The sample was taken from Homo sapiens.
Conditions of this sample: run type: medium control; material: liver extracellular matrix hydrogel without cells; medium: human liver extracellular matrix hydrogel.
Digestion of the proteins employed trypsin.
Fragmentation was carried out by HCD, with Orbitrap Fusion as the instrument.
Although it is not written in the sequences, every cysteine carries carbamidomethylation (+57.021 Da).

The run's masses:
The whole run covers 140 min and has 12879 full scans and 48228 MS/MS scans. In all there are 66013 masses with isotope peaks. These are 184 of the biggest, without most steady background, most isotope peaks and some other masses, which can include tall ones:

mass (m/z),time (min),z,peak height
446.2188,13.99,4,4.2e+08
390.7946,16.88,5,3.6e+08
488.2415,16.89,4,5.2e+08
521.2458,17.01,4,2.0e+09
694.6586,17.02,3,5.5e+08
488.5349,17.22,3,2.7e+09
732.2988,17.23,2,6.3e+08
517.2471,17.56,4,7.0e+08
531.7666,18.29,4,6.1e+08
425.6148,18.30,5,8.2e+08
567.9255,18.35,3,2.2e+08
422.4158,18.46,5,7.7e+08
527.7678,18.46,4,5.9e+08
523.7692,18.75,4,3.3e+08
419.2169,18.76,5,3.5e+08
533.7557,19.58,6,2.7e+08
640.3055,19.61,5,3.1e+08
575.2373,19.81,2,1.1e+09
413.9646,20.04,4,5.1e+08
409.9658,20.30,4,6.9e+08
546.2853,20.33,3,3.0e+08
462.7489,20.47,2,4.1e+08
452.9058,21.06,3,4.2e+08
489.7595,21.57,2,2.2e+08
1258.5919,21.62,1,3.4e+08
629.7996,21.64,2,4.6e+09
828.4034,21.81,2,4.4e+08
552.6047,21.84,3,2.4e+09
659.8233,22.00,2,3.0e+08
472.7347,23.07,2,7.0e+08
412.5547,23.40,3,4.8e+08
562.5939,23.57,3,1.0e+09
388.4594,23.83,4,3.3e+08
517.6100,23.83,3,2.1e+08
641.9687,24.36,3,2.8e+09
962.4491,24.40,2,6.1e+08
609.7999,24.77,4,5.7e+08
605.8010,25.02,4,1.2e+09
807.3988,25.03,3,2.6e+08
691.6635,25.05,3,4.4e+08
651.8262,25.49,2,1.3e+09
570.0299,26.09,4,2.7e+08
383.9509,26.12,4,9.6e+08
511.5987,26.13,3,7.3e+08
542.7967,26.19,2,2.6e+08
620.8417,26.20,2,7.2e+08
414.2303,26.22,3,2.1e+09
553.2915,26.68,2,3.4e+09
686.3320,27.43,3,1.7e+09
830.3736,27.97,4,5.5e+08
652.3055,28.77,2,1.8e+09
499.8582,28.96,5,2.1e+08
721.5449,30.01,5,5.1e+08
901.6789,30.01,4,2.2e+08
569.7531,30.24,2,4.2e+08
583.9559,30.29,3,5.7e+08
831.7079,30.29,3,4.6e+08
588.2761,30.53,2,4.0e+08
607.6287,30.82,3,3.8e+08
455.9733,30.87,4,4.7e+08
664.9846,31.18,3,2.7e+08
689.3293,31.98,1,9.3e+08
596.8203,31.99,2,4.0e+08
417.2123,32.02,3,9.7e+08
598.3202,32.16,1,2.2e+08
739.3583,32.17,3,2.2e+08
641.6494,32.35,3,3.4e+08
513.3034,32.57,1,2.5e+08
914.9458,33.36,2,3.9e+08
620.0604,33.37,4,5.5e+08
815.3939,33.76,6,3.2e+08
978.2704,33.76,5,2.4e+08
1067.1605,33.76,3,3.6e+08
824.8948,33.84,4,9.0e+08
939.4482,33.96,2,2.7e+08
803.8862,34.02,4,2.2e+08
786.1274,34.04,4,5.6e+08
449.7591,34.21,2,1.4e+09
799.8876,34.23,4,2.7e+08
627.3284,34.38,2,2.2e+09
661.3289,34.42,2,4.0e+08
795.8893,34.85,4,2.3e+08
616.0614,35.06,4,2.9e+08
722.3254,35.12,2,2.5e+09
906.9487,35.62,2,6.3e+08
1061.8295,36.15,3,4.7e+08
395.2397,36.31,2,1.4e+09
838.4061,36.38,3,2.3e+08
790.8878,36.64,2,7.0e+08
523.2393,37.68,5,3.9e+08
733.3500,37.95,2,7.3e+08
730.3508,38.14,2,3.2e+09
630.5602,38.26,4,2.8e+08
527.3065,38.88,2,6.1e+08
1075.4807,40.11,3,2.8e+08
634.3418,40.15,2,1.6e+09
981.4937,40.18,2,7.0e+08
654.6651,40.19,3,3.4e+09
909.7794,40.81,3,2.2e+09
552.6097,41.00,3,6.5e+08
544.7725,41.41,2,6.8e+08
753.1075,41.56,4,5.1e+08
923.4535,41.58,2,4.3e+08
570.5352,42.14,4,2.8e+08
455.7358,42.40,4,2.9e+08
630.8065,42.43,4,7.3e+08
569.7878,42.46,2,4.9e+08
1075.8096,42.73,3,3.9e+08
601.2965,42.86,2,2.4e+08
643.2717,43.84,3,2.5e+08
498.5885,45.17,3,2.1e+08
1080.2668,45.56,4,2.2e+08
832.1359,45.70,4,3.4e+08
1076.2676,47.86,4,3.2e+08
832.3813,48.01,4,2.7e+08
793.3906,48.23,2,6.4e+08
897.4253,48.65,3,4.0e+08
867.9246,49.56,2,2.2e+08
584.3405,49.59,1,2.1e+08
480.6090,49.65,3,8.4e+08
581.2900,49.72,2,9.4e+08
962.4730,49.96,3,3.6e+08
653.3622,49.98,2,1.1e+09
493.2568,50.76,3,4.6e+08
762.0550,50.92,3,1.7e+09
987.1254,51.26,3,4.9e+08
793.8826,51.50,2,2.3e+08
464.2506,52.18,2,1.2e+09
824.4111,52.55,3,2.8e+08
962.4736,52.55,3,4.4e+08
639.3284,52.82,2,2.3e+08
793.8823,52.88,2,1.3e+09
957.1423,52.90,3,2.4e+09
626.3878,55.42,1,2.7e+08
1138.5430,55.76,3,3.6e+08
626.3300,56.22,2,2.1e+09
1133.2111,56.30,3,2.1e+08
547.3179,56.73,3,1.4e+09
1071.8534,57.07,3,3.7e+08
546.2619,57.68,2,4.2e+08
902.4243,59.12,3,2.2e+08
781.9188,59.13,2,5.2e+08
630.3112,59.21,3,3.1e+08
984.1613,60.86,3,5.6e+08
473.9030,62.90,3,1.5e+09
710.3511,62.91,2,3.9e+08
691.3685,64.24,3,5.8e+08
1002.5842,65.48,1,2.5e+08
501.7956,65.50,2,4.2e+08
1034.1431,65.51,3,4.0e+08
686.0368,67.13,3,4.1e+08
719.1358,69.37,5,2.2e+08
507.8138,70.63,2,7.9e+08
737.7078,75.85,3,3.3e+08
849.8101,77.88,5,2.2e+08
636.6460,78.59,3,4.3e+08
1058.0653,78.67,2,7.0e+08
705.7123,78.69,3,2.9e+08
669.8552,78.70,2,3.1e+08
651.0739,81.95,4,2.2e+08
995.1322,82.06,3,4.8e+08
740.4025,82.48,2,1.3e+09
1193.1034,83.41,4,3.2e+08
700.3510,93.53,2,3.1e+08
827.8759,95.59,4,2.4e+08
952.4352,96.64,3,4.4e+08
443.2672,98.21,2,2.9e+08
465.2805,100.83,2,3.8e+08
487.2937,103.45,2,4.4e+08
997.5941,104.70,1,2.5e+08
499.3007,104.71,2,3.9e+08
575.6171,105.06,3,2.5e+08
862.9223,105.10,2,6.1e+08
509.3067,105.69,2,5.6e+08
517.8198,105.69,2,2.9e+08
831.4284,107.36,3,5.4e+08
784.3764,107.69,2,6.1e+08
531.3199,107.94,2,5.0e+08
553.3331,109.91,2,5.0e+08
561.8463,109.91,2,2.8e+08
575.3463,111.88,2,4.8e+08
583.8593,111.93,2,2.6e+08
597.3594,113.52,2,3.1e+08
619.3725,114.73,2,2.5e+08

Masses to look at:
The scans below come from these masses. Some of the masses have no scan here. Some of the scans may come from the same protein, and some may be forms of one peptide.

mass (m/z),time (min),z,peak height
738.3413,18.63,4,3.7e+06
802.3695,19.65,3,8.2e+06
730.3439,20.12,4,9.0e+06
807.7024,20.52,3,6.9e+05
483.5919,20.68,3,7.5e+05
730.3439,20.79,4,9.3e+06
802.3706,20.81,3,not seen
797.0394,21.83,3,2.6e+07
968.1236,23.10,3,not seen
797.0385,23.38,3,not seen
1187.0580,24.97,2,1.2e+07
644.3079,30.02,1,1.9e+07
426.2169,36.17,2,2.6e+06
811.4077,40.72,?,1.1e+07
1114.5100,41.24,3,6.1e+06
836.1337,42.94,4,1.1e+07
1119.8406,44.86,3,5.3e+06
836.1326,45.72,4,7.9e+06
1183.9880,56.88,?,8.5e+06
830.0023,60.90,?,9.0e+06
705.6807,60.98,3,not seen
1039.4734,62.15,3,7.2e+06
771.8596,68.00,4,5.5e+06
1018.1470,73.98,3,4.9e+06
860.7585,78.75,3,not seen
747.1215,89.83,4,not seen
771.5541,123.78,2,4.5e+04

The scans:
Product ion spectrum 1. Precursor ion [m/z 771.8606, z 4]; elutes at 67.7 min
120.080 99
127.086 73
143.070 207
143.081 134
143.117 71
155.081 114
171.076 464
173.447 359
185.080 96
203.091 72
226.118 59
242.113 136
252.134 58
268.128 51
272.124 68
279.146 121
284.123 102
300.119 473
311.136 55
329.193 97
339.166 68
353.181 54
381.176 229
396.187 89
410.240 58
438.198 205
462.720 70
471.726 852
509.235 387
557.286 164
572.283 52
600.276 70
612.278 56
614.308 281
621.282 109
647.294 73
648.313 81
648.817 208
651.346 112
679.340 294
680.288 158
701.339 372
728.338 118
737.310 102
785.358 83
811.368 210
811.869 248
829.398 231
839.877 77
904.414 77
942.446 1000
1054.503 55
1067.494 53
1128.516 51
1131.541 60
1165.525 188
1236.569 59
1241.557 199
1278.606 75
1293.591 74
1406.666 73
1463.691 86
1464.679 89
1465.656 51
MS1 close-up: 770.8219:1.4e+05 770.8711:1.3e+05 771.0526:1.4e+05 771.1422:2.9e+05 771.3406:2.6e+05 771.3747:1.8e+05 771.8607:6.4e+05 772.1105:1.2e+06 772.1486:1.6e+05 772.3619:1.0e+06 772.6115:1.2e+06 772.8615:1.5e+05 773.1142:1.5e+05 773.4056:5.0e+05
Leading candidate: GLP(ox)GPP(ox)GAP(ox)GPQGFQGPPGEP(ox)GEP(ox)GASGPMGPR, very low
From: Collagen alpha-1(I) chain (COL1A1, P02452), if the peptide is right
Fragment assignments: {"y3+": 329.193, "y5+": 557.286, "y5++": 279.146, "y6+": 614.308, "y7+": 701.339, "y9+": 829.398, "y10+": 942.446, "y10++": 471.726, "y12+": 1128.516, "y13+": 1241.557, "y13++": 621.282, "y17++": 811.368, "y18++": 839.877, "b8+": 679.340, "b13+": 1131.541, "b14+": 1278.606, "b15+": 1406.666, "b16+": 1463.691, "y10-H2O++": 462.720, "y13-H2O++": 612.278, "a2+": 143.117, "a8+": 651.346, "int. GP-CO": 127.086, "int. P(ox)G-CO": 143.081, "int. GP": 155.081, "int. P(ox)G": 171.076, "int. PQ": 226.118, "int. P(ox)GA": 242.113, "int. GPP": 252.134, "int. P(ox)GP": 268.128, "int. PGE": 284.123, "int. GEP(ox)": 300.119, "int. PP(ox)GA": 339.166, "int. P(ox)GPP(ox)": 381.176, "int. P(ox)GPQ": 396.187, "int. P(ox)GPP(ox)G": 438.198, "int. P(ox)GPP(ox)GA": 509.235, "int. P(ox)GPQGF": 600.276, "Imm-F": 120.080, "y17++ 13C": 811.869}

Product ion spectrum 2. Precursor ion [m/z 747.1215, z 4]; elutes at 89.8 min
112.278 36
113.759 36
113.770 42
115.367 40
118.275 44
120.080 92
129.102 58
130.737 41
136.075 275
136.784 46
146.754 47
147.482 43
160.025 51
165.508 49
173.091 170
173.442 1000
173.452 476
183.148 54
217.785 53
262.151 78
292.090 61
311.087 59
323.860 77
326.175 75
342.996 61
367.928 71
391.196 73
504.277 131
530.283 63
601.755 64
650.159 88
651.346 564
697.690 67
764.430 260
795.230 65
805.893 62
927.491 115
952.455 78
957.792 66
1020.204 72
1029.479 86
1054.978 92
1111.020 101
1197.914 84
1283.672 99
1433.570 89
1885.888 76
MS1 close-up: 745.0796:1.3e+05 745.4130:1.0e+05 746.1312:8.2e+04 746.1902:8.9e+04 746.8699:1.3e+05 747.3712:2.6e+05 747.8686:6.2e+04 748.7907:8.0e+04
Leading candidate: LPMNKDVCDEGNTKVLDQYIFELSR selected as M+1, high
From: Vitamin D-binding protein (GC, Q3MHN5, Bos taurus), a common contaminant
Fragment assignments: {"y2+": 262.151, "y4+": 504.277, "y5+": 651.346, "y5++": 326.175, "y6+": 764.430, "y7+": 927.491, "y10+": 1283.672, "y24+++": 957.792, "b10++": 601.755, "b18++": 1029.479, "b19++": 1111.020, "b7-NH3++": 391.196, "a2+": 183.148, "Imm-F": 120.080, "Imm-Y": 136.075}

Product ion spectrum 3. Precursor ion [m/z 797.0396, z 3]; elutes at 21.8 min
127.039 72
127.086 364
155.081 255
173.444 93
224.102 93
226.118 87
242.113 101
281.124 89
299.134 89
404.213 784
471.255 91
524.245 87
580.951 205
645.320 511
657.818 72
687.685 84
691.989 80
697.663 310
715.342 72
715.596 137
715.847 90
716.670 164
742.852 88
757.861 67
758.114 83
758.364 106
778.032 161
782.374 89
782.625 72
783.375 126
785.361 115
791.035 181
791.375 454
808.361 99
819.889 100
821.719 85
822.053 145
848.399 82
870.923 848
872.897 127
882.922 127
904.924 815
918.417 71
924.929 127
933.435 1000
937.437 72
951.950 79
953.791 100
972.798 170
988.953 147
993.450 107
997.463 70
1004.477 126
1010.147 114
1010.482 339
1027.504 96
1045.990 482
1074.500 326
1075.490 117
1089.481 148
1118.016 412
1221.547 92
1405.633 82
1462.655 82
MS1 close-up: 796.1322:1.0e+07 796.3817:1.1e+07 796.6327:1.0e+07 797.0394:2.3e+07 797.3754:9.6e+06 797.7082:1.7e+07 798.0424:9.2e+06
Leading candidate: GPSGPQGP(ox)GGPP(ox)GPKGNSGEP(ox)GAP(ox)GSK, moderate
From: Collagen alpha-1(I) chain (COL1A1, P02452), if the peptide is right
Fragment assignments: {"y4+": 404.213, "y7+": 645.320, "y10+": 918.417, "y12+": 1089.481, "y14++": 657.818, "y16++": 742.852, "y17++": 791.375, "y18++": 819.889, "y19++": 848.399, "y20++": 904.924, "y21++": 933.435, "y22++": 997.463, "y23++": 1045.990, "y24++": 1074.500, "y24+++": 716.670, "y25++": 1118.016, "y26+++": 778.032, "b2+": 155.081, "b3+": 242.113, "b4+": 299.134, "b6+": 524.245, "b10+": 808.361, "b20++": 872.897, "b23++": 993.450, "y17-H2O++": 782.374, "y21-NH3++": 924.929, "y22-NH3++": 988.953, "b3-H2O+": 224.102, "b4-H2O+": 281.124, "a2+": 127.086, "precursor-H2O+++": 791.035, "int. PQ": 226.118}

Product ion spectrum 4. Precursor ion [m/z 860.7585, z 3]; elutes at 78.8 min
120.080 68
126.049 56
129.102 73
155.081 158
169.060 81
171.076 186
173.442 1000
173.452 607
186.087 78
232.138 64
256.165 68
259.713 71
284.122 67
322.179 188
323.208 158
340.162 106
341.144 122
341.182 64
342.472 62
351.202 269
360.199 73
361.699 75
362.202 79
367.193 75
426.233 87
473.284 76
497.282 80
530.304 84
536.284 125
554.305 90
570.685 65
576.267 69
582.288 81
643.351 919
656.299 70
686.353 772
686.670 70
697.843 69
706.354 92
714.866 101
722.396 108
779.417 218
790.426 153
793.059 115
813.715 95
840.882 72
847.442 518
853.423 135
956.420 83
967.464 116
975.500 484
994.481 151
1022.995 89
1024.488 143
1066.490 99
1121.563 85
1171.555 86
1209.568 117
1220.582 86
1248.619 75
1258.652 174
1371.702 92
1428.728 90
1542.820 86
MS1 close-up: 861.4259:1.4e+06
Leading candidate: GQPGPVGPQGYNGP(ox)P(ox)GLQGFP(ox)GLQGR, moderate
From: Collagen alpha-2(IV) chain (COL4A2, P08572), if the peptide is right
Fragment assignments: {"y2+": 232.138, "y3+": 360.199, "y4+": 473.284, "y5+": 530.304, "y6+": 643.351, "y6++": 322.179, "y7+": 790.426, "y8+": 847.442, "y9+": 975.500, "y12+": 1258.652, "y13+": 1371.702, "y13++": 686.353, "y14+": 1428.728, "y14++": 714.866, "y16++": 853.423, "y19++": 994.481, "y20++": 1022.995, "b2+": 186.087, "b4+": 340.162, "b6+": 536.284, "b13+": 1209.568, "y14-NH3++": 706.354, "b2-NH3+": 169.060, "int. PG": 155.081, "int. GP(ox)": 171.076, "int. GP(ox)P(ox)": 284.122, "int. GP(ox)P(ox)G": 341.144, "int. PGPV": 351.202, "int. P(ox)P(ox)GLQG": 582.288, "Imm-F": 120.080}

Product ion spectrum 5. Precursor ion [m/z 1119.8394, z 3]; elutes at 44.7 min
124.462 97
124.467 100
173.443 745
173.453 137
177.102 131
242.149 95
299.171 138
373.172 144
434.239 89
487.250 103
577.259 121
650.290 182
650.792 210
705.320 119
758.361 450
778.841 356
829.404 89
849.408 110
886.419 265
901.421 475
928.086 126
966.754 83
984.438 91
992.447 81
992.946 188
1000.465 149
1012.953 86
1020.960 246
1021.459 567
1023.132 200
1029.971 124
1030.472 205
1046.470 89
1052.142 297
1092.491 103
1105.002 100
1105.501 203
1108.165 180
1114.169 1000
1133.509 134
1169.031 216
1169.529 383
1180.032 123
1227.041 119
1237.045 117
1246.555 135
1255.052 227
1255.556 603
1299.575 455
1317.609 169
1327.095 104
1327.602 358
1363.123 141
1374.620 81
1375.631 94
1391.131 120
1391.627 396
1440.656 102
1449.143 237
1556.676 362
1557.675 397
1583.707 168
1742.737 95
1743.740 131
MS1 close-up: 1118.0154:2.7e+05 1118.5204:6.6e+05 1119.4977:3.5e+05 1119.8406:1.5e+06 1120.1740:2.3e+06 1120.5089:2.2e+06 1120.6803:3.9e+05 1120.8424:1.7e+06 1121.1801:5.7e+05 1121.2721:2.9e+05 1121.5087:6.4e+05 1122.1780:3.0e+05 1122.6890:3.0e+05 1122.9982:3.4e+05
Leading candidate: not identified

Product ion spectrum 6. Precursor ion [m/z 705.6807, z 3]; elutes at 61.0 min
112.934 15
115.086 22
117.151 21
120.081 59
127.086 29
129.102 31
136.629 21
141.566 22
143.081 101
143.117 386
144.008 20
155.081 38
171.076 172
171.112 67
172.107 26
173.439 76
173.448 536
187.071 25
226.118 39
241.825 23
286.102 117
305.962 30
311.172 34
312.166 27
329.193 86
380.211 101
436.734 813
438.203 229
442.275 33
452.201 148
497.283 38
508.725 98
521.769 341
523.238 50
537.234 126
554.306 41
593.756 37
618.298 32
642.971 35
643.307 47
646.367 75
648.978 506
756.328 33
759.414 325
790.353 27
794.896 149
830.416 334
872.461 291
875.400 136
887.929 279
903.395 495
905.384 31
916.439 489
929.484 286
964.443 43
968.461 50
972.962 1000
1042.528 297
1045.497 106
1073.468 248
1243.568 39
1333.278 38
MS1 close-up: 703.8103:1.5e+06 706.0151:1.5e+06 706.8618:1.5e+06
Leading candidate: GLP(ox)GDAGREGFP(ox)GP(ox)P(ox)GFIGPR, high
From: Collagen alpha-2(IV) chain (COL4A2, P08572)
Fragment assignments: {"y3+": 329.193, "y4+": 442.275, "y6+": 646.367, "y7+": 759.414, "y7++": 380.211, "y8+": 872.461, "y8++": 436.734, "y9+": 929.484, "y10+": 1042.528, "y10++": 521.769, "y15++": 794.896, "y16++": 830.416, "y17++": 887.929, "y18++": 916.439, "y19++": 972.962, "y19+++": 648.978, "b2+": 171.112, "b13+": 1243.568, "y3-NH3+": 312.166, "y19-NH3++": 964.443, "a2+": 143.117, "int. GP-CO": 127.086, "int. P(ox)G-CO": 143.081, "int. GP": 155.081, "int. P(ox)G": 171.076, "int. DA": 187.071, "int. P(ox)GD": 286.102, "Imm-F": 120.081}

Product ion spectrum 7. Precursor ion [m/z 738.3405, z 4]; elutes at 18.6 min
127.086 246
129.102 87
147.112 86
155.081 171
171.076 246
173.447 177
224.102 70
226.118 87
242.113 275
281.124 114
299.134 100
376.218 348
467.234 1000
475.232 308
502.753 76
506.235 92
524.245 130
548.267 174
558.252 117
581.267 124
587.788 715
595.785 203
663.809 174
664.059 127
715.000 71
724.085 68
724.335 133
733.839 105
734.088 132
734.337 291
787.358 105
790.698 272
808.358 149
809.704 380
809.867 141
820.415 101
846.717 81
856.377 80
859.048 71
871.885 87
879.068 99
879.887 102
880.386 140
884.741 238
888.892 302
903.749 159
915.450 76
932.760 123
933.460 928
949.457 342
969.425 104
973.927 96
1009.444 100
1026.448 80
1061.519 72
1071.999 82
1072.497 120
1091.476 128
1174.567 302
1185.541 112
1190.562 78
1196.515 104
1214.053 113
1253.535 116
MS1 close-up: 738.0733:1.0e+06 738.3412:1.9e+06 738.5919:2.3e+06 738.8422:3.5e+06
Leading candidate: GPSGPQGP(ox)GGP(ox)P(ox)GP(ox)KGNSGEP(ox)GAP(ox)GSKGDTGAK, moderate
From: Collagen alpha-1(I) chain (COL1A1, P02452), if the peptide is right
Fragment assignments: {"y1+": 147.112, "y4+": 376.218, "y6+": 548.267, "y9+": 820.415, "y10+": 933.460, "y10++": 467.234, "y11++": 502.753, "y12+": 1061.519, "y13+": 1174.567, "y13++": 587.788, "y16++": 724.335, "y18++": 809.867, "y23++": 1071.999, "y23+++": 715.000, "y26++": 1185.541, "y26+++": 790.698, "y27++": 1214.053, "y27+++": 809.704, "y29+++": 884.741, "y30+++": 903.749, "y31+++": 932.760, "y32++++": 724.085, "b2+": 155.081, "b3+": 242.113, "b4+": 299.134, "b6+": 524.245, "b7+": 581.267, "b10+": 808.358, "b13+": 1091.476, "b20++": 888.892, "b22++": 973.927, "b23++": 1009.444, "b29+++": 859.048, "y1-H2O+": 129.102, "y10-H2O+": 915.450, "b3-H2O+": 224.102, "b4-H2O+": 281.124, "b6-H2O+": 506.235, "b20-H2O++": 879.887, "b20-NH3++": 880.386, "a2+": 127.086, "precursor-H2O++++": 733.839, "precursor-NH3++++": 734.088, "int. GP(ox)": 171.076, "int. PQ": 226.118, "int. P(ox)GSKGD": 558.252, "precursor-NH3++++ 13C": 734.337, "y23++ 13C": 1072.497}

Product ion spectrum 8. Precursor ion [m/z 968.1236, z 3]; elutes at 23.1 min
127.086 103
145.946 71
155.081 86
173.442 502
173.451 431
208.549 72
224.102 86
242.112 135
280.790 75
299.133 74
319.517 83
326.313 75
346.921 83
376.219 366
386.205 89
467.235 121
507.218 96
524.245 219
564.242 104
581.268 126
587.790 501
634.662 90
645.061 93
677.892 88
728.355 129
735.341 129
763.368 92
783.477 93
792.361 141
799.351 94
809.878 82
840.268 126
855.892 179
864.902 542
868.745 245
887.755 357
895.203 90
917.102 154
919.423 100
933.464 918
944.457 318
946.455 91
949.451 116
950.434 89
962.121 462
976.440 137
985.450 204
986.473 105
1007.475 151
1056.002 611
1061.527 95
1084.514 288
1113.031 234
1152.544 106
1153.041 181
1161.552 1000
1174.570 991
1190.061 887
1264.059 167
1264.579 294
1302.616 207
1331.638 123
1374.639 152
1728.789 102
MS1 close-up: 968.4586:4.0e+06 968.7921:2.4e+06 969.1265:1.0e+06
Leading candidate: GPSGPQGPGGPP(ox)GPKGNSGEP(ox)GAP(ox)GSKGDTGAK, moderate; or GPSGPQGPGGPPGP(ox)KGNSGEP(ox)GAP(ox)GSKGDTGAK, very low
Same sequence; the site is what is uncertain.
From: Collagen alpha-1(I) chain (COL1A1, P02452), if the peptide is right
Fragment assignments, taking the likeliest candidate: {"y4+": 376.219, "y10+": 933.464, "y10++": 467.235, "y12+": 1061.527, "y13+": 1174.570, "y13++": 587.790, "y22++": 1007.475, "y23++": 1056.002, "y24++": 1084.514, "y25++": 1113.031, "y26++": 1161.552, "y27++": 1190.061, "y29++": 1302.616, "y30+++": 887.755, "y31++": 1374.639, "b2+": 155.081, "b3+": 242.112, "b4+": 299.133, "b6+": 524.245, "b7+": 581.268, "b9+": 735.341, "b10+": 792.361, "b17++": 728.355, "b20+": 1728.789, "b20++": 864.902, "b23++": 985.450, "y26-H2O++": 1152.544, "y26-NH3++": 1153.041, "b3-H2O+": 224.102, "b6-NH3+": 507.218, "b7-NH3+": 564.242, "b20-H2O++": 855.892, "b23-H2O++": 976.440, "a2+": 127.086, "precursor-H2O+++": 962.121, "int. P(ox)GSK": 386.205}

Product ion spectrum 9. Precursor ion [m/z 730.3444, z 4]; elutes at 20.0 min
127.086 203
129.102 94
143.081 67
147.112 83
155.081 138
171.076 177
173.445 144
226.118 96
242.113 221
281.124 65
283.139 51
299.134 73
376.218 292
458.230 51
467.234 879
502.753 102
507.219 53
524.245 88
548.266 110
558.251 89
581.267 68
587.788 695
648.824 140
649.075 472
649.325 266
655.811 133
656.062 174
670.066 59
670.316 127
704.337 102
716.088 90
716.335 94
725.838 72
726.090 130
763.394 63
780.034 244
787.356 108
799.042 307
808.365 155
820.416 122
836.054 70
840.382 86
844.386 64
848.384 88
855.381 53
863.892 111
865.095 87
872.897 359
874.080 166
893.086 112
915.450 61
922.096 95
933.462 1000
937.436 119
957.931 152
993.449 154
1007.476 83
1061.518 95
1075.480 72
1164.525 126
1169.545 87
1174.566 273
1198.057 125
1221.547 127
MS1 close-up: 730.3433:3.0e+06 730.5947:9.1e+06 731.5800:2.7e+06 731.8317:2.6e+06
Leading candidate: GPSGPQGP(ox)GGPP(ox)GPKGNSGEP(ox)GAP(ox)GSKGDTGAK, moderate
From: Collagen alpha-1(I) chain (COL1A1, P02452), if the peptide is right
Fragment assignments: {"y1+": 147.112, "y4+": 376.218, "y6+": 548.266, "y8+": 763.394, "y9+": 820.416, "y10+": 933.462, "y10++": 467.234, "y11++": 502.753, "y12+": 1061.518, "y13+": 1174.566, "y13++": 587.788, "y22++": 1007.476, "y23+++": 704.337, "y26++": 1169.545, "y26+++": 780.034, "y27++": 1198.057, "y27+++": 799.042, "y29+++": 874.080, "y30+++": 893.086, "y30++++": 670.066, "y31+++": 922.096, "y32++++": 716.088, "b2+": 155.081, "b3+": 242.113, "b4+": 299.134, "b6+": 524.245, "b7+": 581.267, "b10+": 808.365, "b13+": 1075.480, "b20++": 872.897, "b22++": 957.931, "b23++": 993.449, "b29+++": 848.384, "y1-H2O+": 129.102, "y10-H2O+": 915.450, "y10-H2O++": 458.230, "b4-H2O+": 281.124, "b6-NH3+": 507.219, "b16-H2O++": 670.316, "b20-H2O++": 863.892, "a2+": 127.086, "precursor-H2O++++": 725.838, "precursor-NH3++++": 726.090, "int. GP(ox)-CO": 143.081, "int. GP(ox)": 171.076, "int. PQ": 226.118, "int. GPQ": 283.139, "int. P(ox)GSKGD": 558.251, "y32++++ 13C": 716.335}

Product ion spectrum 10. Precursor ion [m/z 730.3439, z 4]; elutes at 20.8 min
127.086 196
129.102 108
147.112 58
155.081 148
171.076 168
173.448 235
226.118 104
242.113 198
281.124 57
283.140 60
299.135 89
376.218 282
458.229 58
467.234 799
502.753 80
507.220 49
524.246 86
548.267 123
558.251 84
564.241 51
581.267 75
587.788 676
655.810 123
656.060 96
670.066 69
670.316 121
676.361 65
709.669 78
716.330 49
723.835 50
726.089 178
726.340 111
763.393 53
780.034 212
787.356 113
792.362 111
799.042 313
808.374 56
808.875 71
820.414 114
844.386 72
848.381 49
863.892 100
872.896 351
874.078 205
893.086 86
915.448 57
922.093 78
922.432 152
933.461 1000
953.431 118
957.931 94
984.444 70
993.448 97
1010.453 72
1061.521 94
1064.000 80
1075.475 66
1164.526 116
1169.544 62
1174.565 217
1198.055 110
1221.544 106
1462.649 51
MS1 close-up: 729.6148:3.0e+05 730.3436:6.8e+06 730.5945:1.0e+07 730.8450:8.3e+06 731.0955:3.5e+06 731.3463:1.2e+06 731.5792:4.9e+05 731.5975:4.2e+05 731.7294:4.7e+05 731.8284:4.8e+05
Leading candidate: GPSGPQGPGGP(ox)P(ox)GPKGNSGEP(ox)GAP(ox)GSKGDTGAK, low; or GPSGPQGP(ox)GGPP(ox)GPKGNSGEP(ox)GAP(ox)GSKGDTGAK, very low
Same sequence; the site is what is uncertain.
From: Collagen alpha-1(I) chain (COL1A1, P02452), if the peptide is right
Fragment assignments, taking the likeliest candidate: {"y1+": 147.112, "y4+": 376.218, "y6+": 548.267, "y7+": 676.361, "y8+": 763.393, "y9+": 820.414, "y10+": 933.461, "y10++": 467.234, "y11++": 502.753, "y12+": 1061.521, "y13+": 1174.565, "y13++": 587.788, "y23++": 1064.000, "y23+++": 709.669, "y26++": 1169.544, "y26+++": 780.034, "y27++": 1198.055, "y27+++": 799.042, "y29+++": 874.078, "y30+++": 893.086, "y30++++": 670.066, "y31+++": 922.093, "b2+": 155.081, "b3+": 242.113, "b4+": 299.135, "b6+": 524.246, "b7+": 581.267, "b10+": 792.362, "b13+": 1075.475, "b19++": 808.374, "b20++": 872.896, "b22++": 957.931, "b23++": 993.448, "b29+++": 848.381, "y1-H2O+": 129.102, "y10-H2O+": 915.448, "y10-H2O++": 458.229, "b4-H2O+": 281.124, "b6-NH3+": 507.220, "b7-NH3+": 564.241, "b16-H2O++": 670.316, "b20-H2O++": 863.892, "b23-H2O++": 984.444, "a2+": 127.086, "precursor-NH3++++": 726.089, "int. GP(ox)": 171.076, "int. PQ": 226.118, "int. GPQ": 283.140, "int. P(ox)GSKGD": 558.251, "precursor-NH3++++ 13C": 726.340, "b19++ 13C": 808.875, "y31+++ 13C": 922.432}

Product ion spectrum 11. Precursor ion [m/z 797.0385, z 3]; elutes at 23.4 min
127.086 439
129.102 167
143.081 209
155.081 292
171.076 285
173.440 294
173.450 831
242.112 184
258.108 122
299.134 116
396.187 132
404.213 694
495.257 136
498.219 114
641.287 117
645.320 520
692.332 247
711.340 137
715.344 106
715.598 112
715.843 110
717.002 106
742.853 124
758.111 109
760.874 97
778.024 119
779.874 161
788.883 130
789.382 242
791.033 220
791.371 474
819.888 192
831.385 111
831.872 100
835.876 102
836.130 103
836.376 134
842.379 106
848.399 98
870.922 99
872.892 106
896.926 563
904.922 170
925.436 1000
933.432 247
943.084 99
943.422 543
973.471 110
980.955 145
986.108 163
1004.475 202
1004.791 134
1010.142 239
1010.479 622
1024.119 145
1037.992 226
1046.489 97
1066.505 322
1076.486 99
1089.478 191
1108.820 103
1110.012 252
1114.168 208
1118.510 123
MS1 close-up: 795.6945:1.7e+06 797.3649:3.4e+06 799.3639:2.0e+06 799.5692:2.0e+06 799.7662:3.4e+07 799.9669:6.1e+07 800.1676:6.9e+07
Leading candidate: GP(ox)SGPQGPGGPP(ox)GPKGNSGEP(ox)GAP(ox)GSK, low; or GPSGPQGP(ox)GGPP(ox)GPKGNSGEP(ox)GAP(ox)GSK, very low
Same sequence; the site is what is uncertain.
From: Collagen alpha-1(I) chain (COL1A1, P02452), if the peptide is right
Fragment assignments, taking the likeliest candidate: {"y4+": 404.213, "y7+": 645.320, "y9+": 831.385, "y12+": 1089.478, "y16++": 742.853, "y17++": 791.371, "y18++": 819.888, "y19++": 848.399, "y20++": 896.926, "y21++": 925.436, "y23++": 1037.992, "y24++": 1066.505, "y24+++": 711.340, "y25++": 1110.012, "b2+": 171.076, "b3+": 258.108, "b18++": 779.874, "b20++": 872.892, "y1-H2O+": 129.102, "y22-NH3++": 980.955, "a2+": 143.081, "precursor-H2O+++": 791.033, "int. GP-CO": 127.086, "int. GP": 155.081, "int. SGP": 242.112, "int. GAP(ox)G": 299.134}

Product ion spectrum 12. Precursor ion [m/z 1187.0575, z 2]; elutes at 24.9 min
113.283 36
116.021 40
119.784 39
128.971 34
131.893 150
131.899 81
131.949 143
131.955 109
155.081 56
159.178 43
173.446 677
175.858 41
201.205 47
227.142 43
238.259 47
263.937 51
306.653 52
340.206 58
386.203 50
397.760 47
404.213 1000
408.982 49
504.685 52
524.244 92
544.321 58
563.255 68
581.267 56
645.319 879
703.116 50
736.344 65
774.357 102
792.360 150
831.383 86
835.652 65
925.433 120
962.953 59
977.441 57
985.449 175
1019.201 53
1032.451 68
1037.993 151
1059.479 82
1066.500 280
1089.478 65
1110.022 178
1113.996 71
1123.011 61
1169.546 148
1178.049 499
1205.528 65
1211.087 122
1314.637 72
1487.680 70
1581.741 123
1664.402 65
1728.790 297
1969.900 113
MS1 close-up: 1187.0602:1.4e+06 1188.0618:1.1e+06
Leading candidate: GPSGPQGPGGPP(ox)GPKGNSGEP(ox)GAP(ox)GSK, moderate
From: Collagen alpha-1(I) chain (COL1A1, P02452), if the peptide is right
Fragment assignments: {"y4+": 404.213, "y7+": 645.319, "y8+": 774.357, "y9+": 831.383, "y11+": 1032.451, "y12+": 1089.478, "y14+": 1314.637, "y17+": 1581.741, "y21++": 925.433, "y23++": 1037.993, "y24++": 1066.500, "y25++": 1110.022, "b2+": 155.081, "b6+": 524.244, "b7+": 581.267, "b10+": 792.360, "b13+": 1059.479, "b20+": 1728.790, "b23+": 1969.900, "b23++": 985.449, "b26++": 1113.996, "y4-H2O+": 386.203, "b7-H2O+": 563.255, "precursor-H2O++": 1178.049}

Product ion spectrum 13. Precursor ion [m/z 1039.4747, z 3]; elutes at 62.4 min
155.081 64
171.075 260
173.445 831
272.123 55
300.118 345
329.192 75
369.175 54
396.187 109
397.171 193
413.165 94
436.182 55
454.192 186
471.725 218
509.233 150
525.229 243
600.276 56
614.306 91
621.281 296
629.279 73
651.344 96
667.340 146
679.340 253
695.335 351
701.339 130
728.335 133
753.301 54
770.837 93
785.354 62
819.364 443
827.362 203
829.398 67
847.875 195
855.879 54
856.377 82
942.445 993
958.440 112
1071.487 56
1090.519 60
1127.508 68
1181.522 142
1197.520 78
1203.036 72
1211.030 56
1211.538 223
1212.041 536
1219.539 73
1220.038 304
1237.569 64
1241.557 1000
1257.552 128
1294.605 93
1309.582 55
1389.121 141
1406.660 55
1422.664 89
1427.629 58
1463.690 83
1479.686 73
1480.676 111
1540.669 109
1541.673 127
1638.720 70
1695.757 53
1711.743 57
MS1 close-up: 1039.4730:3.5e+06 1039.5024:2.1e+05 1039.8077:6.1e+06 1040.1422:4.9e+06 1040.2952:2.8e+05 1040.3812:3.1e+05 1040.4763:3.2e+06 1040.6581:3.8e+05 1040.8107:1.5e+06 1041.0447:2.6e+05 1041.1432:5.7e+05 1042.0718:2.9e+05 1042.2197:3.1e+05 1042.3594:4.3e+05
Leading candidate: GLP(ox)GPP(ox)GAP(ox)GP(ox)QGFQGPP(ox)GEP(ox)GEP(ox)GASGPMGPR, low
From: Collagen alpha-1(I) chain (COL1A1, P02452), if the peptide is right
Fragment assignments: {"y3+": 329.192, "y6+": 614.306, "y7+": 701.339, "y9+": 829.398, "y10+": 942.445, "y10++": 471.725, "y11+": 1071.487, "y13+": 1241.557, "y13++": 621.281, "y15+": 1427.629, "y16+": 1540.669, "y16++": 770.837, "y17++": 819.364, "y18++": 847.875, "y25++": 1219.539, "b8+": 679.340, "b12+": 1090.519, "b14+": 1294.605, "b15+": 1422.664, "b16+": 1479.686, "y25-NH3++": 1211.030, "a8+": 651.344, "int. GP": 155.081, "int. P(ox)G": 171.075, "int. P(ox)GE": 300.118, "int. QGPP(ox)": 396.187, "int. PP(ox)GE": 397.171, "int. P(ox)GEP(ox)": 413.165, "int. P(ox)GPP(ox)GA": 509.233, "int. P(ox)GAP(ox)GP(ox)": 525.229, "y16+ 13C": 1541.673}

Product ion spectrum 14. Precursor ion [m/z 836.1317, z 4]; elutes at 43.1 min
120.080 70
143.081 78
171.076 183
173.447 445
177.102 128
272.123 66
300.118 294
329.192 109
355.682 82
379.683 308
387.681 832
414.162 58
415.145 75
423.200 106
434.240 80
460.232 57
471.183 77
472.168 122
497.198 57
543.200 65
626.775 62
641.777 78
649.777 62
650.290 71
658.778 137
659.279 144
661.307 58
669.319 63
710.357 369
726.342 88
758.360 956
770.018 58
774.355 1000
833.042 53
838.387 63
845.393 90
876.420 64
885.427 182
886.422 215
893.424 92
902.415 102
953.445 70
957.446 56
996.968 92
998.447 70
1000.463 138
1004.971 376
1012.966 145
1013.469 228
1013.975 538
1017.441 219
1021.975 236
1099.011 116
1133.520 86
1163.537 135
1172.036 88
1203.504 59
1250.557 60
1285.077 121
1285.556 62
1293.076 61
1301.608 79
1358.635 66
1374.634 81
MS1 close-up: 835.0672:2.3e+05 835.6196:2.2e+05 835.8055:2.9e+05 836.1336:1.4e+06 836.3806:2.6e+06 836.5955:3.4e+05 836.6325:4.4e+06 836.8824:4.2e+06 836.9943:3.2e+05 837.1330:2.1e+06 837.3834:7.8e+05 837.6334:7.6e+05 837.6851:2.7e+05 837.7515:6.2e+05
Leading candidate: GFSGLDGAKGDAGPAGPKGEP(ox)GSP(ox)GENGAP(ox)GQM(ox)GPR, very low; or GFSGLDGAKGDAGPAGP(ox)KGEP(ox)GSP(ox)GENGAP(ox)GQMGPR, very low; or GFSGLDGAKGDAGP(ox)AGPKGEP(ox)GSP(ox)GENGAP(ox)GQMGPR, very low
Same sequence; the site is what is uncertain.
From: Collagen alpha-1(I) chain (COL1A1, P02452), if the peptide is right
Fragment assignments, taking the likeliest candidate: {"y3+": 329.192, "y6+": 661.307, "y7+": 774.355, "y7++": 387.681, "y8+": 845.393, "y8++": 423.200, "y9+": 902.415, "b13+": 1133.520, "b15+": 1301.608, "b16+": 1358.635, "b20++": 885.427, "b23++": 1013.975, "b25++": 1099.011, "b26++": 1163.537, "b28+++": 833.042, "y7-CH4SO+": 710.357, "y7-CH4SO++": 355.682, "y13-NH3++": 649.777, "b20-H2O++": 876.420, "b23-H2O++": 1004.971, "a2+": 177.102, "int. P(ox)G-CO": 143.081, "int. P(ox)G": 171.076, "int. GEP(ox)": 300.118, "int. P(ox)GEN": 414.162, "int. P(ox)GENG": 471.183, "Imm-F": 120.080}

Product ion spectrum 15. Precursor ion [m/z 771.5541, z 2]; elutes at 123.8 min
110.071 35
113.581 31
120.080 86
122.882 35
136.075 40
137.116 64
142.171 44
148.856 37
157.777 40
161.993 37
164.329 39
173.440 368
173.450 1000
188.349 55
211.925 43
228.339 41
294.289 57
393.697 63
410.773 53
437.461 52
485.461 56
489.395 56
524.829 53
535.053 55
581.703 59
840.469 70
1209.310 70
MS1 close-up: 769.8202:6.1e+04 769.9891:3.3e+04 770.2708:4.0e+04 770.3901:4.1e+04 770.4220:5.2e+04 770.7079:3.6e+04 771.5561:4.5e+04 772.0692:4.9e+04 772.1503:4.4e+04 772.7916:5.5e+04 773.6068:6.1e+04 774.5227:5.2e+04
Leading candidate: unassigned

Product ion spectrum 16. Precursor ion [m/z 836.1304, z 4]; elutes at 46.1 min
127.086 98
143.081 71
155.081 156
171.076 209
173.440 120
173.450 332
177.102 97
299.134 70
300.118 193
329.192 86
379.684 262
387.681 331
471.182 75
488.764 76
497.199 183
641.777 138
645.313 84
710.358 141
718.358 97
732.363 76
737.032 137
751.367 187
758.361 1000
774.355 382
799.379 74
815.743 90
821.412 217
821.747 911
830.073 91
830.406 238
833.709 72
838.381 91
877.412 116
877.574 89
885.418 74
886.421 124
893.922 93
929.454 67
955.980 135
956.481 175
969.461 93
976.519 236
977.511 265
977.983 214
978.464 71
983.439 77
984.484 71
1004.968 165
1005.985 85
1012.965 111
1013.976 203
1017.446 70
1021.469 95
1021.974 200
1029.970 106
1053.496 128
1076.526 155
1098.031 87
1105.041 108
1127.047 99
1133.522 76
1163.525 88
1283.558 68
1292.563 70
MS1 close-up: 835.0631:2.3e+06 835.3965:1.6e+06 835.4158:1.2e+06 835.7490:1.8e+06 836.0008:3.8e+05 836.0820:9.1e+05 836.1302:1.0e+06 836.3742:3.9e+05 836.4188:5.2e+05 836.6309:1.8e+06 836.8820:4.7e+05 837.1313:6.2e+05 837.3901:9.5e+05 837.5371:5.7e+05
Leading candidate: GFSGLDGAKGDAGP(ox)AGPKGEP(ox)GSP(ox)GENGAP(ox)GQMGPR, very low; or GFSGLDGAKGDAGPAGP(ox)KGEP(ox)GSP(ox)GENGAP(ox)GQMGPR, very low
Same sequence; the site is what is uncertain.
From: Collagen alpha-1(I) chain (COL1A1, P02452), if the peptide is right
Fragment assignments, taking the likeliest candidate: {"y3+": 329.192, "y6+": 645.313, "y7+": 758.361, "y7++": 379.684, "y9+": 886.421, "y21++": 1012.965, "b13+": 1133.522, "b22++": 978.464, "b23++": 1021.974, "b28+++": 838.381, "y10-NH3+": 983.439, "y13-NH3++": 641.777, "b22-H2O++": 969.461, "a2+": 177.102, "int. P(ox)GQ": 299.134, "int. GEP(ox)": 300.118, "int. P(ox)GENG": 471.182}

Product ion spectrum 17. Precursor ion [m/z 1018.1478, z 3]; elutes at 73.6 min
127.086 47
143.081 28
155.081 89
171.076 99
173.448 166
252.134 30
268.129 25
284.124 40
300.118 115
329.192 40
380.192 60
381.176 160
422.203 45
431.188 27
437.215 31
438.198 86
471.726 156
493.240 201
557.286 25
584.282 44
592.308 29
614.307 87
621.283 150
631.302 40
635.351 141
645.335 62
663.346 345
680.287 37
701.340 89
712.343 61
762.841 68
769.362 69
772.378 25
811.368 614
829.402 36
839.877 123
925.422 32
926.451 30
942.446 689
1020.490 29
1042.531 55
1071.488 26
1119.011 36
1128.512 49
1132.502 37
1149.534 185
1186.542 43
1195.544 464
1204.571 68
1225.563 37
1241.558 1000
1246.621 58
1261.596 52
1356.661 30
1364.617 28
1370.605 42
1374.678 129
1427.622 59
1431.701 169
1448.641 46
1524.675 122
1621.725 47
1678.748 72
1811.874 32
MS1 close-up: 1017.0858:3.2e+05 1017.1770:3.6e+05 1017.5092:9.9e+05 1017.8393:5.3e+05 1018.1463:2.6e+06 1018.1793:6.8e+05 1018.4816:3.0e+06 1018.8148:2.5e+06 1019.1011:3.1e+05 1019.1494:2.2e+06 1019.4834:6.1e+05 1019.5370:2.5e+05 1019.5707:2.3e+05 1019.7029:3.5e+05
Leading candidate: GLPGPP(ox)GAPGPQGFQGPPGEP(ox)GEP(ox)GASGPMGPR, low; or GLP(ox)GPPGAPGPQGFQGPPGEP(ox)GEP(ox)GASGPMGPR, very low
Same sequence; the site is what is uncertain.
From: Collagen alpha-1(I) chain (COL1A1, P02452), if the peptide is right
Fragment assignments, taking the likeliest candidate: {"y3+": 329.192, "y5+": 557.286, "y6+": 614.307, "y7+": 701.340, "y8+": 772.378, "y9+": 829.402, "y10+": 942.446, "y10++": 471.726, "y11+": 1071.488, "y12+": 1128.512, "y13+": 1241.558, "y13++": 621.283, "y14+": 1370.605, "y15+": 1427.622, "y16+": 1524.675, "y16++": 762.841, "y17+": 1621.725, "y17++": 811.368, "y18+": 1678.748, "y18++": 839.877, "y25++": 1195.544, "y29++": 1364.617, "b7+": 592.308, "b8+": 663.346, "b12+": 1042.531, "b14+": 1246.621, "b15+": 1374.678, "b16+": 1431.701, "b20+": 1811.874, "y10-NH3+": 925.422, "y25-H2O++": 1186.542, "b8-H2O+": 645.335, "b15-H2O+": 1356.661, "a8+": 635.351, "int. PG-CO": 127.086, "int. P(ox)G-CO": 143.081, "int. PG": 155.081, "int. P(ox)G": 171.076, "int. PGP": 252.134, "int. GPP(ox)": 268.129, "int. PGE": 284.124, "int. GEP(ox)": 300.118, "int. PGPQ": 380.192, "int. PPGE": 381.176, "int. PGPP(ox)G": 422.203, "int. PGPQG": 437.215, "int. PGPP(ox)GA": 493.240, "int. PGPQGF": 584.282}

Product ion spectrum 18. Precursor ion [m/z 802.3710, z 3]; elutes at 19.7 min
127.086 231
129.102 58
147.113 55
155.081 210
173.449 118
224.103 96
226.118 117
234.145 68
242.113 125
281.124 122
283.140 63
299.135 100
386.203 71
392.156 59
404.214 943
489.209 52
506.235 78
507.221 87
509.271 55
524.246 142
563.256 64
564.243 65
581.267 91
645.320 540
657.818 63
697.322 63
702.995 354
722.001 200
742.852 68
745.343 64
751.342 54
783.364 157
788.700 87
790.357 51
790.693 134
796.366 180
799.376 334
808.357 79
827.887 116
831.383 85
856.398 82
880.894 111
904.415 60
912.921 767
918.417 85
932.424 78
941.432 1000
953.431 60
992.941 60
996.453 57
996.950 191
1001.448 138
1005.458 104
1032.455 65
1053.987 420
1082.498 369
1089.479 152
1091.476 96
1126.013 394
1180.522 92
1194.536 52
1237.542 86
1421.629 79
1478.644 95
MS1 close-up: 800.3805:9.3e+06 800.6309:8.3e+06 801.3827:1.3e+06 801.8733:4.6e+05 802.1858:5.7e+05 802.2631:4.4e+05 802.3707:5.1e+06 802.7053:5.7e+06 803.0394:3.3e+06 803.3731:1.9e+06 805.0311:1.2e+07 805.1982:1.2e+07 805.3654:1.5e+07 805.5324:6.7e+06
Leading candidate: GPSGPQGP(ox)GGP(ox)P(ox)GPKGNSGEP(ox)GAP(ox)GSK, moderate
From: Collagen alpha-1(I) chain (COL1A1, P02452), if the peptide is right
Fragment assignments: {"y1+": 147.113, "y2+": 234.145, "y4+": 404.214, "y7+": 645.320, "y9+": 831.383, "y10+": 918.417, "y11+": 1032.455, "y12+": 1089.479, "y14++": 657.818, "y16++": 742.852, "y17++": 799.376, "y18++": 827.887, "y19++": 856.398, "y20++": 912.921, "y21++": 941.432, "y22++": 1005.458, "y23++": 1053.987, "y24++": 1082.498, "y24+++": 722.001, "y25++": 1126.013, "y26+++": 783.364, "b2+": 155.081, "b3+": 242.113, "b4+": 299.135, "b6+": 524.246, "b7+": 581.267, "b9+": 751.342, "b10+": 808.357, "b13+": 1091.476, "b20++": 880.894, "b23++": 1001.448, "y1-H2O+": 129.102, "y4-H2O+": 386.203, "y20-NH3++": 904.415, "y21-H2O++": 932.424, "y22-H2O++": 996.453, "y22-NH3++": 996.950, "b3-H2O+": 224.103, "b4-H2O+": 281.124, "b6-H2O+": 506.235, "b6-NH3+": 507.221, "b7-H2O+": 563.256, "b7-NH3+": 564.243, "b23-NH3++": 992.941, "a2+": 127.086, "precursor-H2O+++": 796.366, "int. PQ": 226.118, "int. GPQ": 283.140, "int. P(ox)P(ox)GPK": 509.271}

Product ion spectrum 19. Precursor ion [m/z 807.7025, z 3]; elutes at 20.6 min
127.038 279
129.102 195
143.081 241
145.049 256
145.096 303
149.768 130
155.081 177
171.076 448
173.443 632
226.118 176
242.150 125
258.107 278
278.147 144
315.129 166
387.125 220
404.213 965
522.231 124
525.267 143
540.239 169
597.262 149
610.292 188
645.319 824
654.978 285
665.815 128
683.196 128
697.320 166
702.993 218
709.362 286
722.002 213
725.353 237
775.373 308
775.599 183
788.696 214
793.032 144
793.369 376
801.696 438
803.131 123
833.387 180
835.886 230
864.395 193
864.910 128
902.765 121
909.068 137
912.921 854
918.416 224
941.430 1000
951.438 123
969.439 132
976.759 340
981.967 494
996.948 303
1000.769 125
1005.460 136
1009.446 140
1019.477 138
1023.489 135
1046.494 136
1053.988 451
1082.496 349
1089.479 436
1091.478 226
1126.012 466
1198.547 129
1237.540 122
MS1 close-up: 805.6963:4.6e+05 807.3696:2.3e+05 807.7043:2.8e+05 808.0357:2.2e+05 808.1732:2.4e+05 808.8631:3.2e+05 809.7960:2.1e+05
Leading candidate: GP(ox)SGPQGPGGP(ox)P(ox)GP(ox)KGNSGEP(ox)GAP(ox)GSK, low; or GP(ox)SGPQGP(ox)GGPP(ox)GP(ox)KGNSGEP(ox)GAP(ox)GSK, very low
Same sequence; the site is what is uncertain.
From: Collagen alpha-1(I) chain (COL1A1, P02452), if the peptide is right
Fragment assignments, taking the likeliest candidate: {"y4+": 404.213, "y7+": 645.319, "y10+": 918.416, "y12+": 1089.479, "y14++": 665.815, "y18++": 835.886, "y19++": 864.395, "y20++": 912.921, "y21++": 941.430, "y22++": 1005.460, "y23++": 1053.988, "y24++": 1082.496, "y24+++": 722.002, "y25++": 1126.012, "y26+++": 788.696, "b2+": 171.076, "b3+": 258.107, "b4+": 315.129, "b6+": 540.239, "b7+": 597.262, "b13+": 1091.478, "b23++": 1009.446, "y1-H2O+": 129.102, "y22-NH3++": 996.948, "b6-H2O+": 522.231, "a2+": 143.081, "precursor-H2O+++": 801.696, "int. GP": 155.081, "int. PQ": 226.118, "int. P(ox)K": 242.150, "int. P(ox)P(ox)GP(ox)K": 525.267}

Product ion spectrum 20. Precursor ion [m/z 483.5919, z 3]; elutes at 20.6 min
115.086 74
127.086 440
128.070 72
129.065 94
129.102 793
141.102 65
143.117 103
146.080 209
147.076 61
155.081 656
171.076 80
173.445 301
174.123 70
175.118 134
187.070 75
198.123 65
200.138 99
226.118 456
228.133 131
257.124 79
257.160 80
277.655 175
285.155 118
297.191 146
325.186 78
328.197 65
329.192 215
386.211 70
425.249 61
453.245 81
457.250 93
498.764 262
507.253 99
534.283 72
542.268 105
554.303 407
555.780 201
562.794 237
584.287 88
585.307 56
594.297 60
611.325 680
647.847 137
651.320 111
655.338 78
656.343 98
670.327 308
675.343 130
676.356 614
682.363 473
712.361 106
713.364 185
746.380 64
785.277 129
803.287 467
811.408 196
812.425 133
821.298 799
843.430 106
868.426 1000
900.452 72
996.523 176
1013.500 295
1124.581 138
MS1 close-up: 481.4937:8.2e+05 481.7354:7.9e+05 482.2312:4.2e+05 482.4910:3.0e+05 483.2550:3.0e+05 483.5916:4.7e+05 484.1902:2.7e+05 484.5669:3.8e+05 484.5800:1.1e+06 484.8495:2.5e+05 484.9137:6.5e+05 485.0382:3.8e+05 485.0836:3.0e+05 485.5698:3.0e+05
Leading candidate: PGAVGAKGEAGPQGPR, very high
From: Collagen alpha-1(I) chain (COL1A1, P02452)
Fragment assignments: {"y1+": 175.118, "y3+": 329.192, "y4+": 457.250, "y5+": 554.303, "y5++": 277.655, "y6+": 611.325, "y7+": 682.363, "y8+": 811.408, "y9+": 868.426, "y10+": 996.523, "y10++": 498.764, "y11++": 534.283, "y12+": 1124.581, "y12++": 562.794, "y14++": 647.847, "y15++": 676.356, "b2+": 155.081, "b3+": 226.118, "b4+": 325.186, "b6+": 453.245, "y6-NH3+": 594.297, "a2+": 127.086, "a3+": 198.123, "a4+": 297.191, "a6+": 425.249, "int. GA": 129.065, "int. GE": 187.070, "int. AK": 200.138, "int. GAV": 228.133, "int. GAK": 257.160, "int. GAVG": 285.155}

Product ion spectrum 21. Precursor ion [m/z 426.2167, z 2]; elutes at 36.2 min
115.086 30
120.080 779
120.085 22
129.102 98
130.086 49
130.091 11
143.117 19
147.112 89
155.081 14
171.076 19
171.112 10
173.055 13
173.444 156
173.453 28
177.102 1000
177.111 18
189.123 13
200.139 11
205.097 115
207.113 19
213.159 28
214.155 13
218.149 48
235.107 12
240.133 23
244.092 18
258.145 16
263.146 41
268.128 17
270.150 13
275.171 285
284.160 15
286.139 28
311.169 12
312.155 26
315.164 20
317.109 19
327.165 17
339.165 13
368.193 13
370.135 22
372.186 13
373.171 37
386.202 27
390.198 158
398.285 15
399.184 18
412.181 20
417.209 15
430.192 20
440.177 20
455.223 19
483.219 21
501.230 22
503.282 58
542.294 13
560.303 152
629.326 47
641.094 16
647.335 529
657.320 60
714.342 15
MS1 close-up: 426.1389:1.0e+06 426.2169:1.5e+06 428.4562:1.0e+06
Leading candidate: GFSGLDGAK, very high
From: Collagen alpha-1(I) chain (COL1A1, P02452)
Fragment assignments: {"y1+": 147.112, "y2+": 218.149, "y3+": 275.171, "y4+": 390.198, "y5+": 503.282, "y6+": 560.303, "y7+": 647.335, "b2+": 205.097, "y1-H2O+": 129.102, "y1-NH3+": 130.086, "y2-H2O+": 200.139, "y3-NH3+": 258.145, "y4-H2O+": 372.186, "y4-NH3+": 373.171, "y6-H2O+": 542.294, "y7-H2O+": 629.326, "y7-H2O++": 315.164, "a2+": 177.102, "precursor-H2O++": 417.209, "int. GL-CO": 143.117, "int. GL": 171.112, "int. DG": 173.055, "int. FS-CO": 207.113, "int. FS": 235.107, "int. DGA": 244.092, "int. GLD": 286.139, "Imm-F": 120.080}

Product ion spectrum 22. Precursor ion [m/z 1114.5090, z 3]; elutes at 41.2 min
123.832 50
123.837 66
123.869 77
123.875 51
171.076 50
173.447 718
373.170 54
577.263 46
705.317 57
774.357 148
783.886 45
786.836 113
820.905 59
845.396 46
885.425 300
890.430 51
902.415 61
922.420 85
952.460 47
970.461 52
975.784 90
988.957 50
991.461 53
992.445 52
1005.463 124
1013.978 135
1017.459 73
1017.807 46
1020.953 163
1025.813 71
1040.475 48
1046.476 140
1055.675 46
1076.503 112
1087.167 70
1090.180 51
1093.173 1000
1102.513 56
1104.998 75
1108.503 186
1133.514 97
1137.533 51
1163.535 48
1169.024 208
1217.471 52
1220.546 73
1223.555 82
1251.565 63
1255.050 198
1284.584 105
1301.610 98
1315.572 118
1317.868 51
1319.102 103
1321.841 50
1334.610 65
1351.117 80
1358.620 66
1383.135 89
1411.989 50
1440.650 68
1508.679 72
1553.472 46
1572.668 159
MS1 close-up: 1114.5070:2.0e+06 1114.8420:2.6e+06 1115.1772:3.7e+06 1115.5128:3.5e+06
Leading candidate: GFSGLDGAKGDAGPAGPKGEP(ox)GSP(ox)GENGAP(ox)GQM(ox)GPR, low; or GFSGLDGAKGDAGPAGPKGEP(ox)GSP(ox)GENGAP(ox)GQMGP(ox)R, very low
Same sequence; the site is what is uncertain.
From: Collagen alpha-1(I) chain (COL1A1, P02452), if the peptide is right
Fragment assignments, taking the likeliest candidate: {"y7+": 774.357, "y8+": 845.396, "y9+": 902.415, "y13+": 1315.572, "y16+": 1572.668, "y16++": 786.836, "y20++": 992.445, "y21++": 1020.953, "y23++": 1104.998, "y25++": 1169.024, "y27++": 1255.050, "y28++": 1319.102, "y30++": 1383.135, "y31++": 1440.650, "y34+++": 1046.476, "b6+": 577.263, "b8+": 705.317, "b10+": 890.430, "b11+": 1005.463, "b12+": 1076.503, "b13+": 1133.514, "b15+": 1301.610, "b16+": 1358.620, "b19++": 820.905, "b20++": 885.425, "b22++": 970.461, "b23++": 1013.978, "b26++": 1163.535, "b27++": 1220.546, "b29++": 1284.584, "y10-CH4SO+": 952.460, "y13-CH4SO+": 1251.565, "y16-CH4SO+": 1508.679, "y21-CH4SO++": 988.957, "b18-NH3++": 783.886, "precursor-CH4SO+++": 1093.173, "precursor-H2O+++": 1108.503, "int. P(ox)G": 171.076, "int. SGLD": 373.170}

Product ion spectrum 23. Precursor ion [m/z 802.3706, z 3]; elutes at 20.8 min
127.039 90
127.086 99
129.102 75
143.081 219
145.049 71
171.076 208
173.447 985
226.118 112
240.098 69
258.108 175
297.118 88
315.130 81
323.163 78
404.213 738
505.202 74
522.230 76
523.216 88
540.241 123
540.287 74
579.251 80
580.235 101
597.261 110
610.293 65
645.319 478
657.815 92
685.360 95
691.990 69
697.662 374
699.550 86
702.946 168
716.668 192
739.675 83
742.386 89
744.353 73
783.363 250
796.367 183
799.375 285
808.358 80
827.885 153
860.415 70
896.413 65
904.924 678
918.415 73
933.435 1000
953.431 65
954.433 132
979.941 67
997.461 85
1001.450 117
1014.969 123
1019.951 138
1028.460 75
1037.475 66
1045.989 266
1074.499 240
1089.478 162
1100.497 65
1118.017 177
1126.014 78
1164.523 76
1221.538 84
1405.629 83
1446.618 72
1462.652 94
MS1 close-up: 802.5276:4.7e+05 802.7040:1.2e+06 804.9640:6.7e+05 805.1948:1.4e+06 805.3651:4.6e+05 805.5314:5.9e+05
Leading candidate: GP(ox)SGPQGPGGP(ox)P(ox)GPKGNSGEP(ox)GAP(ox)GSK, moderate; or GP(ox)SGPQGPGGPP(ox)GP(ox)KGNSGEP(ox)GAP(ox)GSK, very low
Same sequence; the site is what is uncertain.
From: Collagen alpha-1(I) chain (COL1A1, P02452), if the peptide is right
Fragment assignments, taking the likeliest candidate: {"y4+": 404.213, "y7+": 645.319, "y7++": 323.163, "y10+": 918.415, "y12+": 1089.478, "y14++": 657.815, "y17++": 799.375, "y18++": 827.885, "y20++": 904.924, "y21++": 933.435, "y22++": 997.461, "y23++": 1045.989, "y24++": 1074.499, "y24+++": 716.668, "y25++": 1118.017, "y26+++": 783.363, "b2+": 171.076, "b3+": 258.108, "b4+": 315.130, "b6+": 540.241, "b7+": 597.261, "b10+": 808.358, "b17++": 744.353, "b23++": 1001.450, "y1-H2O+": 129.102, "y20-NH3++": 896.413, "y23-NH3++": 1037.475, "b3-H2O+": 240.098, "b4-H2O+": 297.118, "b6-H2O+": 522.230, "b6-NH3+": 523.216, "b7-H2O+": 579.251, "b7-NH3+": 580.235, "a2+": 143.081, "precursor-H2O+++": 796.367, "int. PQ": 226.118}

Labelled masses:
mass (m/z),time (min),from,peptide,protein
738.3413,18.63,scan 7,GPSGPQGP(ox)GGP(ox)P(ox)GP(ox)KGNSGEP(ox)GAP(ox)GSKGDTGAK (uncertain),"COL1A1, if the peptide is right"
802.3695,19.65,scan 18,GPSGPQGP(ox)GGP(ox)P(ox)GPKGNSGEP(ox)GAP(ox)GSK (uncertain),"COL1A1, if the peptide is right"
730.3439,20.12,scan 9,GPSGPQGP(ox)GGPP(ox)GPKGNSGEP(ox)GAP(ox)GSKGDTGAK (uncertain),"COL1A1, if the peptide is right"
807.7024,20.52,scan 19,GP(ox)SGPQGPGGP(ox)P(ox)GP(ox)KGNSGEP(ox)GAP(ox)GSK (uncertain),"COL1A1, if the peptide is right"
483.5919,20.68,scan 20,PGAVGAKGEAGPQGPR,COL1A1
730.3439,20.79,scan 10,GPSGPQGPGGP(ox)P(ox)GPKGNSGEP(ox)GAP(ox)GSKGDTGAK (uncertain),"COL1A1, if the peptide is right"
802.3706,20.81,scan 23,GP(ox)SGPQGPGGP(ox)P(ox)GPKGNSGEP(ox)GAP(ox)GSK (uncertain),"COL1A1, if the peptide is right"
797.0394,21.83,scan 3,GPSGPQGP(ox)GGPP(ox)GPKGNSGEP(ox)GAP(ox)GSK (uncertain),"COL1A1, if the peptide is right"
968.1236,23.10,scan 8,GPSGPQGPGGPP(ox)GPKGNSGEP(ox)GAP(ox)GSKGDTGAK (uncertain),"COL1A1, if the peptide is right"
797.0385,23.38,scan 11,GP(ox)SGPQGPGGPP(ox)GPKGNSGEP(ox)GAP(ox)GSK (uncertain),"COL1A1, if the peptide is right"
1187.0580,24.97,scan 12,GPSGPQGPGGPP(ox)GPKGNSGEP(ox)GAP(ox)GSK (uncertain),"COL1A1, if the peptide is right"
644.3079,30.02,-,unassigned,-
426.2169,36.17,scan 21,GFSGLDGAK,COL1A1
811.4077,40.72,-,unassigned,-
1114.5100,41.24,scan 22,GFSGLDGAKGDAGPAGPKGEP(ox)GSP(ox)GENGAP(ox)GQM(ox)GPR (only a guess),"COL1A1, if the peptide is right"
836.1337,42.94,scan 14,GFSGLDGAKGDAGPAGPKGEP(ox)GSP(ox)GENGAP(ox)GQM(ox)GPR (only a guess),"COL1A1, if the peptide is right"
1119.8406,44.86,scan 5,unassigned,-
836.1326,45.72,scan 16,GFSGLDGAKGDAGP(ox)AGPKGEP(ox)GSP(ox)GENGAP(ox)GQMGPR (only a guess),"COL1A1, if the peptide is right"
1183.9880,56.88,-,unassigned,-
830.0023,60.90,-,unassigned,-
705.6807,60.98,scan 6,GLP(ox)GDAGREGFP(ox)GP(ox)P(ox)GFIGPR,COL4A2
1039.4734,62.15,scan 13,GLP(ox)GPP(ox)GAP(ox)GP(ox)QGFQGPP(ox)GEP(ox)GEP(ox)GASGPMGPR (only a guess),"COL1A1, if the peptide is right"
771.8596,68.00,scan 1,GLP(ox)GPP(ox)GAP(ox)GPQGFQGPPGEP(ox)GEP(ox)GASGPMGPR (only a guess),"COL1A1, if the peptide is right"
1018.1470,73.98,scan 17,GLPGPP(ox)GAPGPQGFQGPPGEP(ox)GEP(ox)GASGPMGPR (only a guess),"COL1A1, if the peptide is right"
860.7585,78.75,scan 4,GQPGPVGPQGYNGP(ox)P(ox)GLQGFP(ox)GLQGR (uncertain),"COL4A2, if the peptide is right"
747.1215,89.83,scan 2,LPMNKDVCDEGNTKVLDQYIFELSR selected as M+1,"GC of Bos taurus, a contaminant"
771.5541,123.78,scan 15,unassigned,-

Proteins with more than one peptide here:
- Scans 20 and 21: 2 peptides of Collagen alpha-1(I) chain (COL1A1, P02452). These scans cover residues 269-277 and 346-361 of its 1464 residues. Scans 1, 3, 7, 8, 9, 10, 11, 12, 13, 14, 16, 17, 18, 19, 22 and 23 may belong here too.